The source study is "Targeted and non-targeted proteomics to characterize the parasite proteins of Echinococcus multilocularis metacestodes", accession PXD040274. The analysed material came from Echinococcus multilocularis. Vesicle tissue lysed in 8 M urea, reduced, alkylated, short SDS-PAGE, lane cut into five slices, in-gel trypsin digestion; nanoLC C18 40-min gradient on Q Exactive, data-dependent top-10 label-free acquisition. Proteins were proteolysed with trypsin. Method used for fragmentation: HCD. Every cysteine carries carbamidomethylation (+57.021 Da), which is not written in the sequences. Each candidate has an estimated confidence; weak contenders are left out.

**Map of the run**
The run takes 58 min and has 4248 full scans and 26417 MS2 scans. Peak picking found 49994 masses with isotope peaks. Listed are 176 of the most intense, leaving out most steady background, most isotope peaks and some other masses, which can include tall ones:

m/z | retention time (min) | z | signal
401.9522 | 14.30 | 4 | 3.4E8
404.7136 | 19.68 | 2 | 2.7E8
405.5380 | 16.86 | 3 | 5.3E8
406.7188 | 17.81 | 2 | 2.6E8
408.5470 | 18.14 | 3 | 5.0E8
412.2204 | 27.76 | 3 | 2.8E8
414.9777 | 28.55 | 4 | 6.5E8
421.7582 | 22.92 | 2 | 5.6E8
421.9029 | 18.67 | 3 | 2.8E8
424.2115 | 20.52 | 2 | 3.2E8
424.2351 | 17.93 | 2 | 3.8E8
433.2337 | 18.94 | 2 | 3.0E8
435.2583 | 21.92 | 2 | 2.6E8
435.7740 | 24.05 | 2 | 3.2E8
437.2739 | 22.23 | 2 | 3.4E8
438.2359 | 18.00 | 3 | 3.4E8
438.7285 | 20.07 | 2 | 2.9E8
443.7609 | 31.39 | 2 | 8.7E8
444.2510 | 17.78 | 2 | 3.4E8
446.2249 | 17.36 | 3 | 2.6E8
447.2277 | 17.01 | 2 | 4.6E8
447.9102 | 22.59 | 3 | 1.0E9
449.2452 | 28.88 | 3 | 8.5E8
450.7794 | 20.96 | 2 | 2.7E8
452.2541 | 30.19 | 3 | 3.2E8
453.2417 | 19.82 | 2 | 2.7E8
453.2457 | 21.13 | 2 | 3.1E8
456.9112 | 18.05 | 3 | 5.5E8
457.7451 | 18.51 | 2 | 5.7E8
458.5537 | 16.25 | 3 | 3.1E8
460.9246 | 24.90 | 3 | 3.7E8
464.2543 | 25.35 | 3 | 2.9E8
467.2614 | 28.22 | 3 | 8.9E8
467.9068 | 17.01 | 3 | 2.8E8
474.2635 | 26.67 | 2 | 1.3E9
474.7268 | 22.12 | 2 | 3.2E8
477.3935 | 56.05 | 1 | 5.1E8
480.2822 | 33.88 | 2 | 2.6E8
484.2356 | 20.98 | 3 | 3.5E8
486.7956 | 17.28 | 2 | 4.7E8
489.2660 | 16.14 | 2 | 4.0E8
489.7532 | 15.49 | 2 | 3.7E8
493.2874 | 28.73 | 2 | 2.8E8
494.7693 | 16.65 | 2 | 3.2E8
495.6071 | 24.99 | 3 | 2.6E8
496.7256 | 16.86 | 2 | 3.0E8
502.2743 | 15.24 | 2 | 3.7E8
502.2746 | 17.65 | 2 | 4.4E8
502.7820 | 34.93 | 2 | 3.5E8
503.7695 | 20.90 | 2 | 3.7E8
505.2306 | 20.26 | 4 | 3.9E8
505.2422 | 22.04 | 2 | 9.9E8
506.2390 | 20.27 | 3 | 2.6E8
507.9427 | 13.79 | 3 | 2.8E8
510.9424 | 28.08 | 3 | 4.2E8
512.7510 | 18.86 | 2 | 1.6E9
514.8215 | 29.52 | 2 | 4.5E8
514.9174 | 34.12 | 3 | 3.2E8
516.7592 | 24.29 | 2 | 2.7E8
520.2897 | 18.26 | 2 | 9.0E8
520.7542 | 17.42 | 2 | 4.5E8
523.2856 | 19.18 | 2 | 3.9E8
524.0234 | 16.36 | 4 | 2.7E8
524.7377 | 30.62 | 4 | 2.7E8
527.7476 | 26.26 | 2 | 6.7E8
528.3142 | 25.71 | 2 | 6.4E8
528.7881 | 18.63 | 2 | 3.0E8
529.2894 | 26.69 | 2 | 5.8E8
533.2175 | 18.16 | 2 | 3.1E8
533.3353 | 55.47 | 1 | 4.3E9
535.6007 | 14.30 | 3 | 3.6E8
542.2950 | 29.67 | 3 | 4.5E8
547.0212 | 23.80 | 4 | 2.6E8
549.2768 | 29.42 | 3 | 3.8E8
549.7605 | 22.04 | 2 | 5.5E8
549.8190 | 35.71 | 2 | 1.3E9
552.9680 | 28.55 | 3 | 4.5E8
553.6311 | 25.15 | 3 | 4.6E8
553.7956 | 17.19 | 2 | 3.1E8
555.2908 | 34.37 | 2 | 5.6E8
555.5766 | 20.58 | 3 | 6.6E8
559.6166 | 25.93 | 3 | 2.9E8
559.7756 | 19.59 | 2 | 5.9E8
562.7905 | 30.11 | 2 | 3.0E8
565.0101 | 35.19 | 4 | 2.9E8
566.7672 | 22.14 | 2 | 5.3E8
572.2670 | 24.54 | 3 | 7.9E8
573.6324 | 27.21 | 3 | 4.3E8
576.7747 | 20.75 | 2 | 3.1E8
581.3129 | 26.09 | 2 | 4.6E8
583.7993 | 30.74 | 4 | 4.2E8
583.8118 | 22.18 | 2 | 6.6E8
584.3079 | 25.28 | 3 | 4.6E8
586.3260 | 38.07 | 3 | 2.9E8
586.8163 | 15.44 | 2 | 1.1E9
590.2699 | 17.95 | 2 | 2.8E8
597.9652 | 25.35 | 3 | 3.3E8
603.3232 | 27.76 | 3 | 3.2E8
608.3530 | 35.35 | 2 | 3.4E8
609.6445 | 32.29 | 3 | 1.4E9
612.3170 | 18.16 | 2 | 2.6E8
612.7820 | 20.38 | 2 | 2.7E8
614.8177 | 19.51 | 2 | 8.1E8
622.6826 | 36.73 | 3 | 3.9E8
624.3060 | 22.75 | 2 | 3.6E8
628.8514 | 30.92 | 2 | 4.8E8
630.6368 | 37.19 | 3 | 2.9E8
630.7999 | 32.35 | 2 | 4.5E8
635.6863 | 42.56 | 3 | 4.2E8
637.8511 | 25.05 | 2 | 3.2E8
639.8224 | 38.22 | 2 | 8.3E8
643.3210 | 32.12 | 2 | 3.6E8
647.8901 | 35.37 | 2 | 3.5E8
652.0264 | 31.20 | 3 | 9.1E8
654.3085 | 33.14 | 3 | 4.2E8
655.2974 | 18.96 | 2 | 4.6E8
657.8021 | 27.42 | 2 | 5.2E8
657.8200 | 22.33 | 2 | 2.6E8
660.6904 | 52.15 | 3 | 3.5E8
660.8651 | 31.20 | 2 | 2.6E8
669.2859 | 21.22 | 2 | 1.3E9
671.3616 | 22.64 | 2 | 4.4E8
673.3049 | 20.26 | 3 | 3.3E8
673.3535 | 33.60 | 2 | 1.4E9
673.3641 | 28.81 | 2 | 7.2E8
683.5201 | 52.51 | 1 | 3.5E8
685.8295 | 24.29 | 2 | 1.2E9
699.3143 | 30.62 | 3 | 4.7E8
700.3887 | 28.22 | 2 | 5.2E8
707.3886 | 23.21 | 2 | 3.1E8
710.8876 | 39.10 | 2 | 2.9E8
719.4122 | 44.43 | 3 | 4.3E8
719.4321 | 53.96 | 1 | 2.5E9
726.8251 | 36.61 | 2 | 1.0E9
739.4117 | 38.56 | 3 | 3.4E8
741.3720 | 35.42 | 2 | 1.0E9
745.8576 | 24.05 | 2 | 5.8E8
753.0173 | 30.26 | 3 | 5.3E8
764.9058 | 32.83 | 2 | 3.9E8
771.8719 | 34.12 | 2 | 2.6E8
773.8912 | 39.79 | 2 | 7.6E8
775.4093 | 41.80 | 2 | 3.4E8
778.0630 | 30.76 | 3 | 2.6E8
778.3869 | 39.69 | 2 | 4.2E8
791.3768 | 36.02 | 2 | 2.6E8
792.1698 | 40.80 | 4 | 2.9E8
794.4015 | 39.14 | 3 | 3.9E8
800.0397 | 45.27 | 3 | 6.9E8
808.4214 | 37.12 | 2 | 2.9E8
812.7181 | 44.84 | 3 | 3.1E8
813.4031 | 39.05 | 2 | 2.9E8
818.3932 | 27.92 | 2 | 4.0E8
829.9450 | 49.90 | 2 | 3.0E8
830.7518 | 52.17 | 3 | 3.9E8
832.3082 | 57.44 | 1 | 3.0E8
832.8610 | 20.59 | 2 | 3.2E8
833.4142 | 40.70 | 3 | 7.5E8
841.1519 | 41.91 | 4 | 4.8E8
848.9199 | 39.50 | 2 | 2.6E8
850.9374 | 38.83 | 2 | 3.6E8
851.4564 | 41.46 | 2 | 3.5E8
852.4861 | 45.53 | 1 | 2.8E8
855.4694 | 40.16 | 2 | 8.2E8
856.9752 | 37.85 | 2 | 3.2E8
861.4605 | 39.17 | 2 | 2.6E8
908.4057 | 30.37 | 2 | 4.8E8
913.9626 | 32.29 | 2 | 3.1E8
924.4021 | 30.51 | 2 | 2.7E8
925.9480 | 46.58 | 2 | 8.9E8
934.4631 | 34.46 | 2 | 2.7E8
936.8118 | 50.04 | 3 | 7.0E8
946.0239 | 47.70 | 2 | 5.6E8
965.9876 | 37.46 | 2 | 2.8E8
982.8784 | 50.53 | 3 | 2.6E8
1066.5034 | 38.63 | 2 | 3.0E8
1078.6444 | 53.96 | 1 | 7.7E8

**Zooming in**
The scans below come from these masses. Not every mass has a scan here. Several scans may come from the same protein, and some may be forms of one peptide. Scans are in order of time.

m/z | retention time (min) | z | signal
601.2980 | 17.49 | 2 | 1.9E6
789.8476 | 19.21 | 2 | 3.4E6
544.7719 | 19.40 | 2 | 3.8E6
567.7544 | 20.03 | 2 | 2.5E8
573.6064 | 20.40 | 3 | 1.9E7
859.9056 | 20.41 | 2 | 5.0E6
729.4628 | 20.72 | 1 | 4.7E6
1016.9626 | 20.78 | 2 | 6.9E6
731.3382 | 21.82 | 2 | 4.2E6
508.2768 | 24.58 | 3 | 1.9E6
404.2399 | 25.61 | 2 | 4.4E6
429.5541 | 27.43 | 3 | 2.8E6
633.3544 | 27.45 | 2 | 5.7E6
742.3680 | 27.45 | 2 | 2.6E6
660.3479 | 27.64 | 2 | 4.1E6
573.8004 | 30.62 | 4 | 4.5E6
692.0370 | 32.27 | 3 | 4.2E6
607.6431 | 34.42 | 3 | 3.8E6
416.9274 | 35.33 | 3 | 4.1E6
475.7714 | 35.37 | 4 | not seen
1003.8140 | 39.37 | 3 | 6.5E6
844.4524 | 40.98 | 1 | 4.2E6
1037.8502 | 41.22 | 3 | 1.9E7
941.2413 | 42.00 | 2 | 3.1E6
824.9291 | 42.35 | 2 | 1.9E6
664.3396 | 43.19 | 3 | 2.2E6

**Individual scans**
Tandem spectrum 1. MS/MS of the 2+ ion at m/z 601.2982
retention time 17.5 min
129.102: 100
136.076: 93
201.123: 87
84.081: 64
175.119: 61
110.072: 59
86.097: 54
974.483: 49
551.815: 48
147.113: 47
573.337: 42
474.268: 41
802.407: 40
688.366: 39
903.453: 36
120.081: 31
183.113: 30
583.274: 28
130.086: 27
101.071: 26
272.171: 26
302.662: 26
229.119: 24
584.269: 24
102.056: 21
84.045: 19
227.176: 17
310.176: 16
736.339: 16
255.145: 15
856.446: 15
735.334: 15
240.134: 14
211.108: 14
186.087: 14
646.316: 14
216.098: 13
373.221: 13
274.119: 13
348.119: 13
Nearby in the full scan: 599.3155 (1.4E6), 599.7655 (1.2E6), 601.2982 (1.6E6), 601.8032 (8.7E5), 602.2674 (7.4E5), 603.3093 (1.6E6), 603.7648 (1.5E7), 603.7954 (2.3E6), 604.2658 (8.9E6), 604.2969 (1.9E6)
Best match: GLGGDGGDTVTPR (prob. 0.85)
Assignments: immonium L/I 86.10, y1 175.12, y2-NH3 255.15, y2 272.17, y3 373.22, y5 573.34, y6 688.37, y8 802.41

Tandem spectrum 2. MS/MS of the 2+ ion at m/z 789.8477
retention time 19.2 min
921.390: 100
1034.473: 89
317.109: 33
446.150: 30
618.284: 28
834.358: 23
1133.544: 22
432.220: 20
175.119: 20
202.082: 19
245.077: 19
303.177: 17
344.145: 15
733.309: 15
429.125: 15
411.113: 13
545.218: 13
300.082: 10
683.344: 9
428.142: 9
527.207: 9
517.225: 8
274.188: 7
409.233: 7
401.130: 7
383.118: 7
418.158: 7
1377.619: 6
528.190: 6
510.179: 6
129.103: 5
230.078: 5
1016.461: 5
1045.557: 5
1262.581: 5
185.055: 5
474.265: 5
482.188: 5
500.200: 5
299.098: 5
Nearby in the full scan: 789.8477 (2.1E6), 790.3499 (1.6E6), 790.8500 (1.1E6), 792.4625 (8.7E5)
Best match: SNDEVISTDADEQR (prob. 0.99)
Assignments: y1 175.12, b2-NH3 185.06, b2 202.08, int ND 230.08, int DE 245.08, b3-H2O 299.10, b3-NH3 300.08, y2 303.18, b3 317.11, int DEV 344.15, a4 418.16, b4-H2O 428.14, b4-NH3 429.13, y3 432.22, b4 446.15, a5 517.23, b5-H2O 527.21, b5-NH3 528.19, b5 545.22, y5 618.28, y6 733.31, y7 834.36, y8 921.39, y9-H2O 1016.46, y9 1034.47, y10 1133.54, y11 1262.58, y12 1377.62

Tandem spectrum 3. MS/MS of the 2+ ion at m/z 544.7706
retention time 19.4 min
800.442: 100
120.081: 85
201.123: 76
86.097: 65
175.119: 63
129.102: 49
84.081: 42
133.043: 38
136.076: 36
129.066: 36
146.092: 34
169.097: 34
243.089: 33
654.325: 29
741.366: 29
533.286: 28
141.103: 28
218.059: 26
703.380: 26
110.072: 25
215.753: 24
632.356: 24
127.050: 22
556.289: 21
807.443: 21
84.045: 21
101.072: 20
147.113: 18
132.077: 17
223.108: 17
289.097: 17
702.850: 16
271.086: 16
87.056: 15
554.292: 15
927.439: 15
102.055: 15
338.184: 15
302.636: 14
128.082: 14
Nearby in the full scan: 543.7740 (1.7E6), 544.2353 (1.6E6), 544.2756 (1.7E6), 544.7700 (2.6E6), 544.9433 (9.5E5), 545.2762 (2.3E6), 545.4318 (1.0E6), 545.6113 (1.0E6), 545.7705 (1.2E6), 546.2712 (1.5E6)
Best match: QCPAVVVCR (prob. 0.99)
Assignments: immonium Q-NH3 84.05, a1 101.07, immonium C(cam) 133.04, y1 175.12, b2-H2O 271.09, b2 289.10, y4 533.29, y5 632.36, y7 800.44

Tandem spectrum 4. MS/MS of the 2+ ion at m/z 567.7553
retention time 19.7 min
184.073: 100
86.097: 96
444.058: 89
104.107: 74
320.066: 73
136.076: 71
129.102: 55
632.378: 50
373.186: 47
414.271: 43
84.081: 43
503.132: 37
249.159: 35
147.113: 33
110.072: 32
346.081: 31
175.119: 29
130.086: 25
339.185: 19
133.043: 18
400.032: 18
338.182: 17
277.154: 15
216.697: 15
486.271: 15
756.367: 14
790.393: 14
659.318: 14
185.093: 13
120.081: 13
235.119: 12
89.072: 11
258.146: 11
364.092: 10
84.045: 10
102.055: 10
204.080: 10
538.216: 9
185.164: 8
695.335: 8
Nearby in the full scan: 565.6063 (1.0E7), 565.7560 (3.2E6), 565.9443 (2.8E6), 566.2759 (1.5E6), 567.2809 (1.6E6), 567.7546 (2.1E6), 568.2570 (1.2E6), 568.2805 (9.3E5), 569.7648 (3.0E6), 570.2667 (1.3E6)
Best match: [Acetyl]-AACDSVDVQK (prob. 0.90)
Assignments: immonium Q-NH3 84.05, immonium K-NH3 84.08, y1-H2O 129.10, y1-NH3 130.09, immonium C(cam) 133.04, y1 147.11, b2 185.09, y2-NH3 258.15, y6++ 338.18, y7 790.39

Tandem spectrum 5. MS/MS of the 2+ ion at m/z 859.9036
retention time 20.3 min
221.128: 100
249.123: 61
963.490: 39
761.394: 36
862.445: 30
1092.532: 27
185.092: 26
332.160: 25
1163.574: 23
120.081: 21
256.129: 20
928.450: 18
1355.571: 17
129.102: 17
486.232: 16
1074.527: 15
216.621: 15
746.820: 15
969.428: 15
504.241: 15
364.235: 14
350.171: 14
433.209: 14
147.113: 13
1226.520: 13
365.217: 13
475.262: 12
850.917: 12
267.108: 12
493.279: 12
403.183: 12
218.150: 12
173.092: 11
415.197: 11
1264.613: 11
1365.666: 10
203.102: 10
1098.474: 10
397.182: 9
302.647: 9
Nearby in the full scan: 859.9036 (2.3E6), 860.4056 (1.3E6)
Best match: LLHEQESYEDVSNR (prob. 0.90)
Assignments: b3 364.24, y4 475.26, b4 493.28, y12++ 746.82, y8 969.43, y9 1098.47, y10 1226.52, y11 1355.57

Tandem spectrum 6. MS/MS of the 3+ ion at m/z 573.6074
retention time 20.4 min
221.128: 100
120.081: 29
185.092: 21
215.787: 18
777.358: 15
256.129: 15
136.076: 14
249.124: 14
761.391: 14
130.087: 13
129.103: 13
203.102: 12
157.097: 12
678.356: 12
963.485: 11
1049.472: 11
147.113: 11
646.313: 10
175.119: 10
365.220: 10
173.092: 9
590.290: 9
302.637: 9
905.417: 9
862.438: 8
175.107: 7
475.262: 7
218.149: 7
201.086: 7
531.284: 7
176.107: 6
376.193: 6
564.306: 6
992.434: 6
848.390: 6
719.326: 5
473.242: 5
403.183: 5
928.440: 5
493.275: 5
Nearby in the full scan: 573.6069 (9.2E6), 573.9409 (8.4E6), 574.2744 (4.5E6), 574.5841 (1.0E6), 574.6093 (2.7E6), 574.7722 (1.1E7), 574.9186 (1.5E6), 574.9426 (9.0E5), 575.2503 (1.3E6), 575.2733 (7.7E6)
Best match: LLHEQESYEDVSNR (prob. 0.90)
Assignments: immonium Y 136.08, y1 175.12, y3 376.19, y4 475.26, b4 493.28, y5 590.29, y6 719.33

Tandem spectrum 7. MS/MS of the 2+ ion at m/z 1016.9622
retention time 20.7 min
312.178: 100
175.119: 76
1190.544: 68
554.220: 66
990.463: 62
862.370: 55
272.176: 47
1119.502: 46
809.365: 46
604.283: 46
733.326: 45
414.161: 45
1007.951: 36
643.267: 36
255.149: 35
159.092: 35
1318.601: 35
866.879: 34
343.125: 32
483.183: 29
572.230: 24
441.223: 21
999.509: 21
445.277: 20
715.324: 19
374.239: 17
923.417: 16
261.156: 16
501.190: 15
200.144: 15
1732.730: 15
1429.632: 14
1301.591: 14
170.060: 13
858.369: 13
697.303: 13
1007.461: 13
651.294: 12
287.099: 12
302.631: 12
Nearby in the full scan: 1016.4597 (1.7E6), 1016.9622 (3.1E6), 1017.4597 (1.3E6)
Best match: unknown

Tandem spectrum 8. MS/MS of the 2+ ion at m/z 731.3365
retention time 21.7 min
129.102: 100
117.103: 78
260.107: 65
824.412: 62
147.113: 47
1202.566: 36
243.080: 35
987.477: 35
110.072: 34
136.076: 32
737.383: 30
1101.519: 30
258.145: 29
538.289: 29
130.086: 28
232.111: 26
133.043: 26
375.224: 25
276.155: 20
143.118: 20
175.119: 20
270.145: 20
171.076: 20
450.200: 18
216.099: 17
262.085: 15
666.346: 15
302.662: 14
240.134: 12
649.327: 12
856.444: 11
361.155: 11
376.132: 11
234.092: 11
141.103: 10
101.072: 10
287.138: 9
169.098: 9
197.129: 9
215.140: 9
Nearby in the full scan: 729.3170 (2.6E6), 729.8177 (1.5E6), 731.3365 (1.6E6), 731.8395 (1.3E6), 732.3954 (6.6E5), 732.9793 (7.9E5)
Best match: VCTNYSAQYVEK (prob. 0.99)
Assignments: immonium Q 101.07, y1-H2O 129.10, y1-NH3 130.09, immonium C(cam) 133.04, immonium Y 136.08, y1 147.11, int TN 216.10, a2 232.11, int CT-CO 234.09, y2-H2O 258.15, b2 260.11, int CT 262.09, y2 276.16, int SAQ 287.14, b3 361.16, y3 375.22, int CTN 376.13, int YSAQ 450.20, y4 538.29, y5 666.35, y6 737.38, y7 824.41, y8 987.48, y9 1101.52, y10 1202.57

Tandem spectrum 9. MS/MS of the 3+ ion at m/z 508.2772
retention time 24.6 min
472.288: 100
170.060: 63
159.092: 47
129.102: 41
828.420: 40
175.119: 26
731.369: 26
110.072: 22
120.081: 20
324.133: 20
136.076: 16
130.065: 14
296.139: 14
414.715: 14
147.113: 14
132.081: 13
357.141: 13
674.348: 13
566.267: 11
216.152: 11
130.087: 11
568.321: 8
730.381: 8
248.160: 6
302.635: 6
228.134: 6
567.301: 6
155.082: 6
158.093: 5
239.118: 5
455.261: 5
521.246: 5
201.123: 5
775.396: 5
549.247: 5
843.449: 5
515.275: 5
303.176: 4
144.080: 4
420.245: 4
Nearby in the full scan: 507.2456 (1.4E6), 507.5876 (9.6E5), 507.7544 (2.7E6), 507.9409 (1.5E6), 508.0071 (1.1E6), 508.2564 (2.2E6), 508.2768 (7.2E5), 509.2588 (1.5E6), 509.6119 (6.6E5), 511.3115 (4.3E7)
Best match: NKDAHILYFTATK at M+1 (prob. 0.90)
Assignments: immonium H 110.07, immonium F 120.08, y1-H2O 129.10, y1-NH3 130.09, immonium Y 136.08, y1 147.11, y2 248.16, y4 420.25, b5-NH3 549.25, b5 566.27, y6 730.38

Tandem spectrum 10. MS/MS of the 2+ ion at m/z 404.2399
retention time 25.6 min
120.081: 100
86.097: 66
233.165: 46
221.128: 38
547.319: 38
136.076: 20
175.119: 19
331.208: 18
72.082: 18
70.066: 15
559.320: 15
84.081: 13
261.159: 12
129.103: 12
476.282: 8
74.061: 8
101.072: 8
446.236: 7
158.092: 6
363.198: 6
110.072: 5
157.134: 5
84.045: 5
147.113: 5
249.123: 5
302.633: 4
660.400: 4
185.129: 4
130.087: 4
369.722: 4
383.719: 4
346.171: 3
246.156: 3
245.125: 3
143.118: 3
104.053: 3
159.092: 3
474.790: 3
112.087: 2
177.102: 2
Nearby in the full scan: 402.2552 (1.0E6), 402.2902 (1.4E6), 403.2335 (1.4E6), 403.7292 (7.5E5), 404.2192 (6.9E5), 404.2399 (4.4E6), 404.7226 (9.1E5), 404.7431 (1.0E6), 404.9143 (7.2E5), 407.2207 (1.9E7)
Best match: FLALTSR (prob. 0.99)
Assignments: immonium T 74.06, immonium L/I 86.10, immonium R-NH3 112.09, immonium F 120.08, int LA-CO 157.13, y1-NH3 158.09, y1 175.12, int LA 185.13, a2 233.17, y2-NH3 245.13, b2 261.16, y3-NH3 346.17, y3 363.20, y4 476.28, y5 547.32, y6 660.40

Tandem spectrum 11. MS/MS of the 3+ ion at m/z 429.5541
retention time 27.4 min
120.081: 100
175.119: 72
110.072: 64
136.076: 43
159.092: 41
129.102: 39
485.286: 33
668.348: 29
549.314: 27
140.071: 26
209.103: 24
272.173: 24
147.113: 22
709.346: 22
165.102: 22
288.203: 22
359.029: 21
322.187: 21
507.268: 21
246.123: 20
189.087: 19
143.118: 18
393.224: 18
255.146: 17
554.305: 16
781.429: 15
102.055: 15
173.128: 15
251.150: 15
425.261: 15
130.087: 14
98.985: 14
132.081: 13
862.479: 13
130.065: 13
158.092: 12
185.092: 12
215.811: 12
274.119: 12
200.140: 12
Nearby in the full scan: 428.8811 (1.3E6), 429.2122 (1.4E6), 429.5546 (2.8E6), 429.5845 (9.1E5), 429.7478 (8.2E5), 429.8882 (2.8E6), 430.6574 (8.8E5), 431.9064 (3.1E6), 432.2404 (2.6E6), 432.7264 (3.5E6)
Best match: SEAHLELNAFR (prob. 0.99)
Assignments: immonium E 102.06, immonium H 110.07, immonium F 120.08, y1-NH3 158.09, y1 175.12, a2 189.09, y2 322.19, y3 393.22, y4 507.27, y7 862.48

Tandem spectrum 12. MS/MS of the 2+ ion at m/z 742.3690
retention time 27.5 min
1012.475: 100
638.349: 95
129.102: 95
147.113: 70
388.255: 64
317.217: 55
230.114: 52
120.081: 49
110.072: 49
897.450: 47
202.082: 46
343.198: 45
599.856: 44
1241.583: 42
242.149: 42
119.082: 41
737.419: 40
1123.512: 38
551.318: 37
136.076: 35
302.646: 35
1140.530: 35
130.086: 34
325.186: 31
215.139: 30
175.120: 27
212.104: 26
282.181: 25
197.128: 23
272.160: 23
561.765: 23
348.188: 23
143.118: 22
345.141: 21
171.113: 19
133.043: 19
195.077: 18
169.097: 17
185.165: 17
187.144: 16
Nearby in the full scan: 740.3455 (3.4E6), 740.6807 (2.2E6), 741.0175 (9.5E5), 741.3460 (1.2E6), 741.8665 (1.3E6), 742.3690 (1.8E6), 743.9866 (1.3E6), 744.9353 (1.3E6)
Best match: AGITQDCVSYAGLK at M+1 (prob. 0.99)
Assignments: y1-H2O 129.10, y1-NH3 130.09, immonium C(cam) 133.04, immonium Y 136.08, int GI-CO 143.12, y1 147.11, int GI 171.11, int IT-CO 187.14, int IT-H2O 197.13, int TQ-H2O 212.10, int IT 215.14, int TQ 230.11, b3 242.15, int GIT 272.16, y3 317.22, b4-H2O 325.19, b4 343.20, int TQD 345.14, y4 388.26, y5 551.32, y10-H2O++ 561.77, y6 638.35, y7 737.42, y8 897.45, y9 1012.48, y10-NH3 1123.51, y10 1140.53, y11 1241.58

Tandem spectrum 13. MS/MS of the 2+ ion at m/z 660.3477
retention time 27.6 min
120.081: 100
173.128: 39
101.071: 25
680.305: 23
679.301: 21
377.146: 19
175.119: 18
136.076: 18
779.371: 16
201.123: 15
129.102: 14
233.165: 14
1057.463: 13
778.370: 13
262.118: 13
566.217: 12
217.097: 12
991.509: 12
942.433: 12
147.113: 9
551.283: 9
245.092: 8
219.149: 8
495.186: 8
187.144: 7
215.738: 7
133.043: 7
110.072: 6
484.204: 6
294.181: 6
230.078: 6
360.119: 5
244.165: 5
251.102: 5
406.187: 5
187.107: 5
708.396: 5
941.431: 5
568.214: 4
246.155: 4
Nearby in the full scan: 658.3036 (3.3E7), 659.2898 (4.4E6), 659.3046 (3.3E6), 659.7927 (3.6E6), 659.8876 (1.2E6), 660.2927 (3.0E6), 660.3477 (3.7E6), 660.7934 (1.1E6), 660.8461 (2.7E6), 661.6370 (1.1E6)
Best match: TVQPADAEITFK (prob. 0.90)
Assignments: immonium Q 101.07, immonium F 120.08, y1-H2O 129.10, y1 147.11, a2 173.13, b2 201.12, y2 294.18, int PADAE 484.20, y10-H2O++ 551.28, y6 708.40, y9 991.51

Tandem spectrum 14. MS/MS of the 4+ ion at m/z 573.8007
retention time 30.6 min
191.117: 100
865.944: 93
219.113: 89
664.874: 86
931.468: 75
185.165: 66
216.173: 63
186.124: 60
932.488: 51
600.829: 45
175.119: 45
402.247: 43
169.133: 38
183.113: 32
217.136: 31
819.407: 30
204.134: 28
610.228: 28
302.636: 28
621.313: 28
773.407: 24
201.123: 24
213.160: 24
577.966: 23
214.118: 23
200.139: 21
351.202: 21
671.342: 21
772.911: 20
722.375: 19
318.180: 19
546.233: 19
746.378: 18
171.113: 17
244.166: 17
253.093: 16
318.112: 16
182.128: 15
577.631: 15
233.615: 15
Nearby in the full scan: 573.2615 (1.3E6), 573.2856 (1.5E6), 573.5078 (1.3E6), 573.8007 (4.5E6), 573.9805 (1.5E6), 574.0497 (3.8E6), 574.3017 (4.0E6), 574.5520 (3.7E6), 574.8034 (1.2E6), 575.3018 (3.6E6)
Best match: FAVIMGETDKPLYRPGDQVR (prob. 0.99)
Assignments: int AV 171.11, y1 175.12, int VI-CO 185.17, a2 191.12, int VI 213.16, b2 219.11, int MGE 318.11, b3 318.18, y3 402.25, y15+++ 577.63, y15+++ isotope 577.97, y10++ 600.83, y16+++ 621.31, y11++ 664.87, y6 671.34, y13++ 772.91, y13++ isotope 773.41, y15++ 865.94, y16++ 931.47

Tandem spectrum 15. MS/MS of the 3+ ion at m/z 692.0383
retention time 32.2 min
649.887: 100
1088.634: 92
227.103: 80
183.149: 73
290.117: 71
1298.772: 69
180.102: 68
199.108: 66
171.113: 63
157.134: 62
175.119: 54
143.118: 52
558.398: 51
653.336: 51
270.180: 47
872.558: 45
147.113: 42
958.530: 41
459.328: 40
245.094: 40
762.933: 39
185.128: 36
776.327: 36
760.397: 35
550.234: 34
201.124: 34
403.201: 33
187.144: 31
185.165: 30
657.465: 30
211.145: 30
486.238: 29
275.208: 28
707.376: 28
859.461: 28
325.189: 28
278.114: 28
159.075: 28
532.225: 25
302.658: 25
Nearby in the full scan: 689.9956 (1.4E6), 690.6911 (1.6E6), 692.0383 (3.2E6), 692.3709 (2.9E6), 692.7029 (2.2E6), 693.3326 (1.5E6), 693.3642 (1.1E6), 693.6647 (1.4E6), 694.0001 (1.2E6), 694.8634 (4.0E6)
Best match: AVVIFEGVNEGEKVNN[Deamidated]VVR at M+1 (prob. 0.25); else AVVIFEGVNEGEKVN[Deamidated]NVVR at M+1 (prob. 0.15); else AVVIFEGVN[Deamidated]EGEKVNNVVR at M+1 (prob. 0.10); else AVVIFEGVNEGEKVNNVVR at M+2 (prob. 0.05)
Deamidation and a 13C precursor both add about 1 Da.
Assignments (top candidate): a2 143.12, b2 171.11, y1 175.12, b3 270.18, y8 958.53

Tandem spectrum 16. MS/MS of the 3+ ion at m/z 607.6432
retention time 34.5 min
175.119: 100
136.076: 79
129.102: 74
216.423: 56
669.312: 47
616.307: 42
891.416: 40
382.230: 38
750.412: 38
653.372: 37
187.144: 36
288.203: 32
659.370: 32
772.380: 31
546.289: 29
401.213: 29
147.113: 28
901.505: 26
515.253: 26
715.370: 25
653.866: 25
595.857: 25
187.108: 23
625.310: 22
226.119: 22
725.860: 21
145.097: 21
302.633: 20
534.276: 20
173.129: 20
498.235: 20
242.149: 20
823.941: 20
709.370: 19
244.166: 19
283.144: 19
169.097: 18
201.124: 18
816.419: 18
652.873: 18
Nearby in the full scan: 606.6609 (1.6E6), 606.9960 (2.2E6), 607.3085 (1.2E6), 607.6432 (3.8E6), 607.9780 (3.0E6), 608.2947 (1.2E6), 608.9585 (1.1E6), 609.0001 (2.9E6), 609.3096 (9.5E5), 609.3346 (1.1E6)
Best match: GDVNQEYLNKLEELR at M+1 (prob. 0.80)
Assignments: immonium Y 136.08, y1 175.12, y2 288.20, y4 546.29, y5 659.37, y11-NH3++ 709.37, y7 901.51

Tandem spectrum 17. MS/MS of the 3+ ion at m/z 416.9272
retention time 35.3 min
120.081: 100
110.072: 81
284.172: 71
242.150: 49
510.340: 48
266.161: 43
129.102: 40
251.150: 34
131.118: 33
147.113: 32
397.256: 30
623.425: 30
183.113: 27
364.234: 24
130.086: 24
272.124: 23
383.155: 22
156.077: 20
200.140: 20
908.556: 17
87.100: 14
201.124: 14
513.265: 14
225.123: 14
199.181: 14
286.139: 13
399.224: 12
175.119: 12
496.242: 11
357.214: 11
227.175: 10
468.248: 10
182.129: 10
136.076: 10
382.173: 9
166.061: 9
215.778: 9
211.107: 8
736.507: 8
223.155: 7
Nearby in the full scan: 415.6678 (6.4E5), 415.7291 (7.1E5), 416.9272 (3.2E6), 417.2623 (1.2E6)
Best match: IQVGDIILLHK (prob. 0.99)
Assignments: immonium H 110.07, y1-H2O 129.10, y1-NH3 130.09, y1 147.11, int II-CO 199.18, int LH-CO 223.16, b2-NH3 225.12, int II 227.18, b2 242.15, int LH 251.15, y2-H2O 266.16, int VGD 272.12, y2 284.17, int GDI 286.14, int LLH 364.23, y3 397.26, int GDII 399.22, b5-NH3 496.24, y4 510.34, b5 513.27, y5 623.43, y6 736.51, y8 908.56

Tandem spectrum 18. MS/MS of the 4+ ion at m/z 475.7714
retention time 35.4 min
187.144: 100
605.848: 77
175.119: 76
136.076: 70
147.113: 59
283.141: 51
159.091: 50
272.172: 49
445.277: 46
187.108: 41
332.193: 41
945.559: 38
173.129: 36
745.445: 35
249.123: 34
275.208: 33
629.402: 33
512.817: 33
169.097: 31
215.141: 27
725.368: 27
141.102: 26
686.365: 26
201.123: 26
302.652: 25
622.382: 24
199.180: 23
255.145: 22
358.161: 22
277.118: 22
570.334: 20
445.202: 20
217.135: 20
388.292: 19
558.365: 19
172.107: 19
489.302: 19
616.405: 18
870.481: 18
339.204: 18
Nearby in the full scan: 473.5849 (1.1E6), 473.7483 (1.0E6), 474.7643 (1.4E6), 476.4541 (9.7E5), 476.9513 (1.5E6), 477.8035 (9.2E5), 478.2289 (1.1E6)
Best match: VKPGQPAFESLEDIIKK at M+1 (prob. 0.90)
Assignments: y1 147.11, y2 275.21, y3 388.29, y5 616.41, y6 745.45, y8 945.56

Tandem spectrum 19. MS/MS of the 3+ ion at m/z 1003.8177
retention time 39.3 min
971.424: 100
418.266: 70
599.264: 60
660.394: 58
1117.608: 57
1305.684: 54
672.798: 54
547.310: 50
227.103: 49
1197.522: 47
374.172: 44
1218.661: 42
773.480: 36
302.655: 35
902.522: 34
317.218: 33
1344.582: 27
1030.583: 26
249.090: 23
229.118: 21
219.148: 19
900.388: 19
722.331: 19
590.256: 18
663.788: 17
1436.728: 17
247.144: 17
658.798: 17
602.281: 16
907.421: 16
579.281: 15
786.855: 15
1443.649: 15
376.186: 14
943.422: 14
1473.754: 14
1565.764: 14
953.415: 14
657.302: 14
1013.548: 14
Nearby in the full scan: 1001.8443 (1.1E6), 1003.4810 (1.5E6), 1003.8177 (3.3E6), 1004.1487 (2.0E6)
Best match: unassigned

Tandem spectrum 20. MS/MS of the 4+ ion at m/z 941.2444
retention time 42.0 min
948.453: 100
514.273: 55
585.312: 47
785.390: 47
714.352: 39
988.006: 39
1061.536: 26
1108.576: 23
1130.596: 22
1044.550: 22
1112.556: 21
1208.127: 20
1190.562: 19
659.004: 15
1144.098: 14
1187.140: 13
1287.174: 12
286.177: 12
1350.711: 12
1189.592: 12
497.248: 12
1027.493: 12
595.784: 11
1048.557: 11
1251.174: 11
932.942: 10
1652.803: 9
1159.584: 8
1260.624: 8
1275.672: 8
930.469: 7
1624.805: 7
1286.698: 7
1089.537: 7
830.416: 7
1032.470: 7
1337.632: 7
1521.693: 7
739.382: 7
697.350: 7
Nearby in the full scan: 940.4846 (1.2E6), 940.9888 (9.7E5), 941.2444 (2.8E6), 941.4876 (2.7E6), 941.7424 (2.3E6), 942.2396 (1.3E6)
Best match: TAIPVTQNIVHEAGRPEALFDIQAQIYAEAPNQR at M+1 (prob. 0.90)
Assignments: b3 286.18, y4-NH3 497.25, y4 514.27, y5 585.31, y6 714.35, y7 785.39, y16-NH3++ 930.47, y8 948.45, y9 1061.54, b21++ 1130.60, b22++ 1187.14, y10 1189.59, b23++ 1251.17, y11 1260.62, b24++ 1286.70, b25++ 1350.71

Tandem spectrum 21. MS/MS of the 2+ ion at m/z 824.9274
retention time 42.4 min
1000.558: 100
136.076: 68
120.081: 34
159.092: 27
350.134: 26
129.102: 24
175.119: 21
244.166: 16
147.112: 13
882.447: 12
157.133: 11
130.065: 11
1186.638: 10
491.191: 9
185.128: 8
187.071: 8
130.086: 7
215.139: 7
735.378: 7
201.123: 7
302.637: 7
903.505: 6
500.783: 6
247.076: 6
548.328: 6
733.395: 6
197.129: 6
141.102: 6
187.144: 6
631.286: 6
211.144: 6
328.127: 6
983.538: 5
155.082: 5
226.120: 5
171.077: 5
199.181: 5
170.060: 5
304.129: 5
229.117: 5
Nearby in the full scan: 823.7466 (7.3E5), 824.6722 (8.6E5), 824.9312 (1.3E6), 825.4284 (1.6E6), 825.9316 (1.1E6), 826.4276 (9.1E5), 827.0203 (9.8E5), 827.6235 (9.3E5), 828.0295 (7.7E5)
Best match: EGYLWPGLNAPLYR (prob. 0.99)
Assignments: immonium Y 136.08, int PG 155.08, immonium W 159.09, y1 175.12, b2 187.07, int PL 211.14, b3 350.13, y9++ 500.78, b5-H2O 631.29, y6 733.40, y8 903.51, y9-NH3 983.54, y9 1000.56, y10 1186.64

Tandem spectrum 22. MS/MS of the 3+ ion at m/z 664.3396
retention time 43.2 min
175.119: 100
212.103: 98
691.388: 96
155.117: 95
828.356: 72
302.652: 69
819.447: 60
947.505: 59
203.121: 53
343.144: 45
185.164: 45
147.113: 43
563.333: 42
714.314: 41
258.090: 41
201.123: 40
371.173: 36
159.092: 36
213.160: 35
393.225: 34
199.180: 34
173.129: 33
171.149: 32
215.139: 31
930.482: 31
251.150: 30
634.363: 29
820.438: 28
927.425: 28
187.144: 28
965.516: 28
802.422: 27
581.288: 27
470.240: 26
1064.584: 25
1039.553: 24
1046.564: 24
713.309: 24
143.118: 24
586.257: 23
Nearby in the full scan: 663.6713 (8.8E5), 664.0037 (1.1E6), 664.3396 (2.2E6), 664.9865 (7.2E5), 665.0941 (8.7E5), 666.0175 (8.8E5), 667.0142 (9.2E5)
Best match: VMPNMPCLVQQGAGIFAR at M+2 (prob. 0.90)
Assignments: y1 175.12, a2 203.12, int MPN 343.14, int PCL 371.17, y3 393.23, int PCLV 470.24, y5 563.33, y6 634.36, y7 691.39, int PNMPCL 713.31, int PNMPCL isotope 714.31, y8-NH3 802.42, y8 819.45, y9-NH3 930.48, y9 947.51, y10 1046.56

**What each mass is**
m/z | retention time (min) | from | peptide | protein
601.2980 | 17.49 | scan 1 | GLGGDGGDTVTPR | Alpha 2 macroglobulin (A0A068Y9L7)
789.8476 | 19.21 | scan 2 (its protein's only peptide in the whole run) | SNDEVISTDADEQR | Abhydrolase domain containing protein 16A (A0A068Y4V7) (rests on one peptide)
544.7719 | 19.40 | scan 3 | QCPAVVVCR | Phospholipid-transporting ATPase (A0A087VZV6)
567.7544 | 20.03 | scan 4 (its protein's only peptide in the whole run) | [Acetyl]-AACDSVDVQK | Pyrroline-5-carboxylate reductase (A0A087W1J1) (rests on one peptide)
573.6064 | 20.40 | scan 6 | LLHEQESYEDVSNR | Small ribosomal subunit protein uS5m (A0A068Y2V0)
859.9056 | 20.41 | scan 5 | LLHEQESYEDVSNR | Small ribosomal subunit protein uS5m (A0A068Y2V0)
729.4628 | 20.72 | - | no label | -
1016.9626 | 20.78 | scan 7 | no label | -
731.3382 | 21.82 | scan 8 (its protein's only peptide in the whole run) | VCTNYSAQYVEK | Sulfide:quinone oxidoreductase, mitochondrial (A0A068YGQ7) (rests on one peptide)
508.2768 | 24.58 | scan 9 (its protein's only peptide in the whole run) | NKDAHILYFTATK at M+1 | Sulfide:quinone oxidoreductase, mitochondrial (A0A068YGQ7) (rests on one peptide)
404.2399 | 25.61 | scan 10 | FLALTSR | Alpha 2 macroglobulin (A0A068Y9L7)
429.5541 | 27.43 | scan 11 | SEAHLELNAFR | Phospholipid-transporting ATPase (A0A087VZV6)
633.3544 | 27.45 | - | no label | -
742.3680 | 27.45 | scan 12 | AGITQDCVSYAGLK at M+1 | Small ribosomal subunit protein uS5m (A0A068Y2V0)
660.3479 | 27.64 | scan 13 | TVQPADAEITFK | Alpha 2 macroglobulin (A0A068Y9L7)
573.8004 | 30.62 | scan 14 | FAVIMGETDKPLYRPGDQVR | Alpha 2 macroglobulin (A0A068Y9L7)
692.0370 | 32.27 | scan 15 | AVVIFEGVNEGEKVNN[Deamidated]VVR at M+1 (only a guess) | Alpha 2 macroglobulin (A0A068Y9L7), if the peptide is right
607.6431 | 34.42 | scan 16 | GDVNQEYLNKLEELR at M+1 (uncertain) | Small ribosomal subunit protein uS5m (A0A068Y2V0), if the peptide is right
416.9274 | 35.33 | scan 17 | IQVGDIILLHK | Phospholipid-transporting ATPase (A0A087VZV6)
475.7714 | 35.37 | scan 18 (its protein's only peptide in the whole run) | VKPGQPAFESLEDIIKK at M+1 | Pyrroline-5-carboxylate reductase (A0A087W1J1) (rests on one peptide)
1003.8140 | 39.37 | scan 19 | no label | -
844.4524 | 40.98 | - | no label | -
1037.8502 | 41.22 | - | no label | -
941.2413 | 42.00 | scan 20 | TAIPVTQNIVHEAGRPEALFDIQAQIYAEAPNQR at M+1 | Phospholipid-transporting ATPase (A0A087VZV6)
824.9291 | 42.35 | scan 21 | EGYLWPGLNAPLYR | Small ribosomal subunit protein uS5m (A0A068Y2V0)
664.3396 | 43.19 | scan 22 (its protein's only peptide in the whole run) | VMPNMPCLVQQGAGIFAR at M+2 | Pyrroline-5-carboxylate reductase (A0A087W1J1) (rests on one peptide)

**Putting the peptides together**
- Scans 1, 10, 13 and 14: 4 peptides of Alpha 2 macroglobulin (A0A068Y9L7). These scans cover residues 149-168, 171-177, 294-305 and 1049-1061 of its 1949 residues. Scan 15 may belong here too.
- Scans 3, 11, 17 and 20: 4 peptides of Phospholipid-transporting ATPase (EmuJ_000172600, A0A087VZV6). These scans cover residues 165-175, 212-245, 733-743 and 774-782 of its 1069 residues.
- Scans 4, 18 and 22: 3 peptides of Pyrroline-5-carboxylate reductase (EmuJ_000233100, A0A087W1J1). These scans cover residues 2-11, 51-67 and 136-153 of its 290 residues.
- Scans 5, 6, 12 and 21: 3 peptides of Small ribosomal subunit protein uS5m (A0A068Y2V0). These scans cover residues 114-127, 325-338 and 362-375 of its 521 residues. Scan 16 may belong here too.
- Scans 8 and 9: 2 peptides of Sulfide:quinone oxidoreductase, mitochondrial (EmuJ_001157900, A0A068YGQ7). These scans cover residues 194-205 and 250-262 of its 482 residues.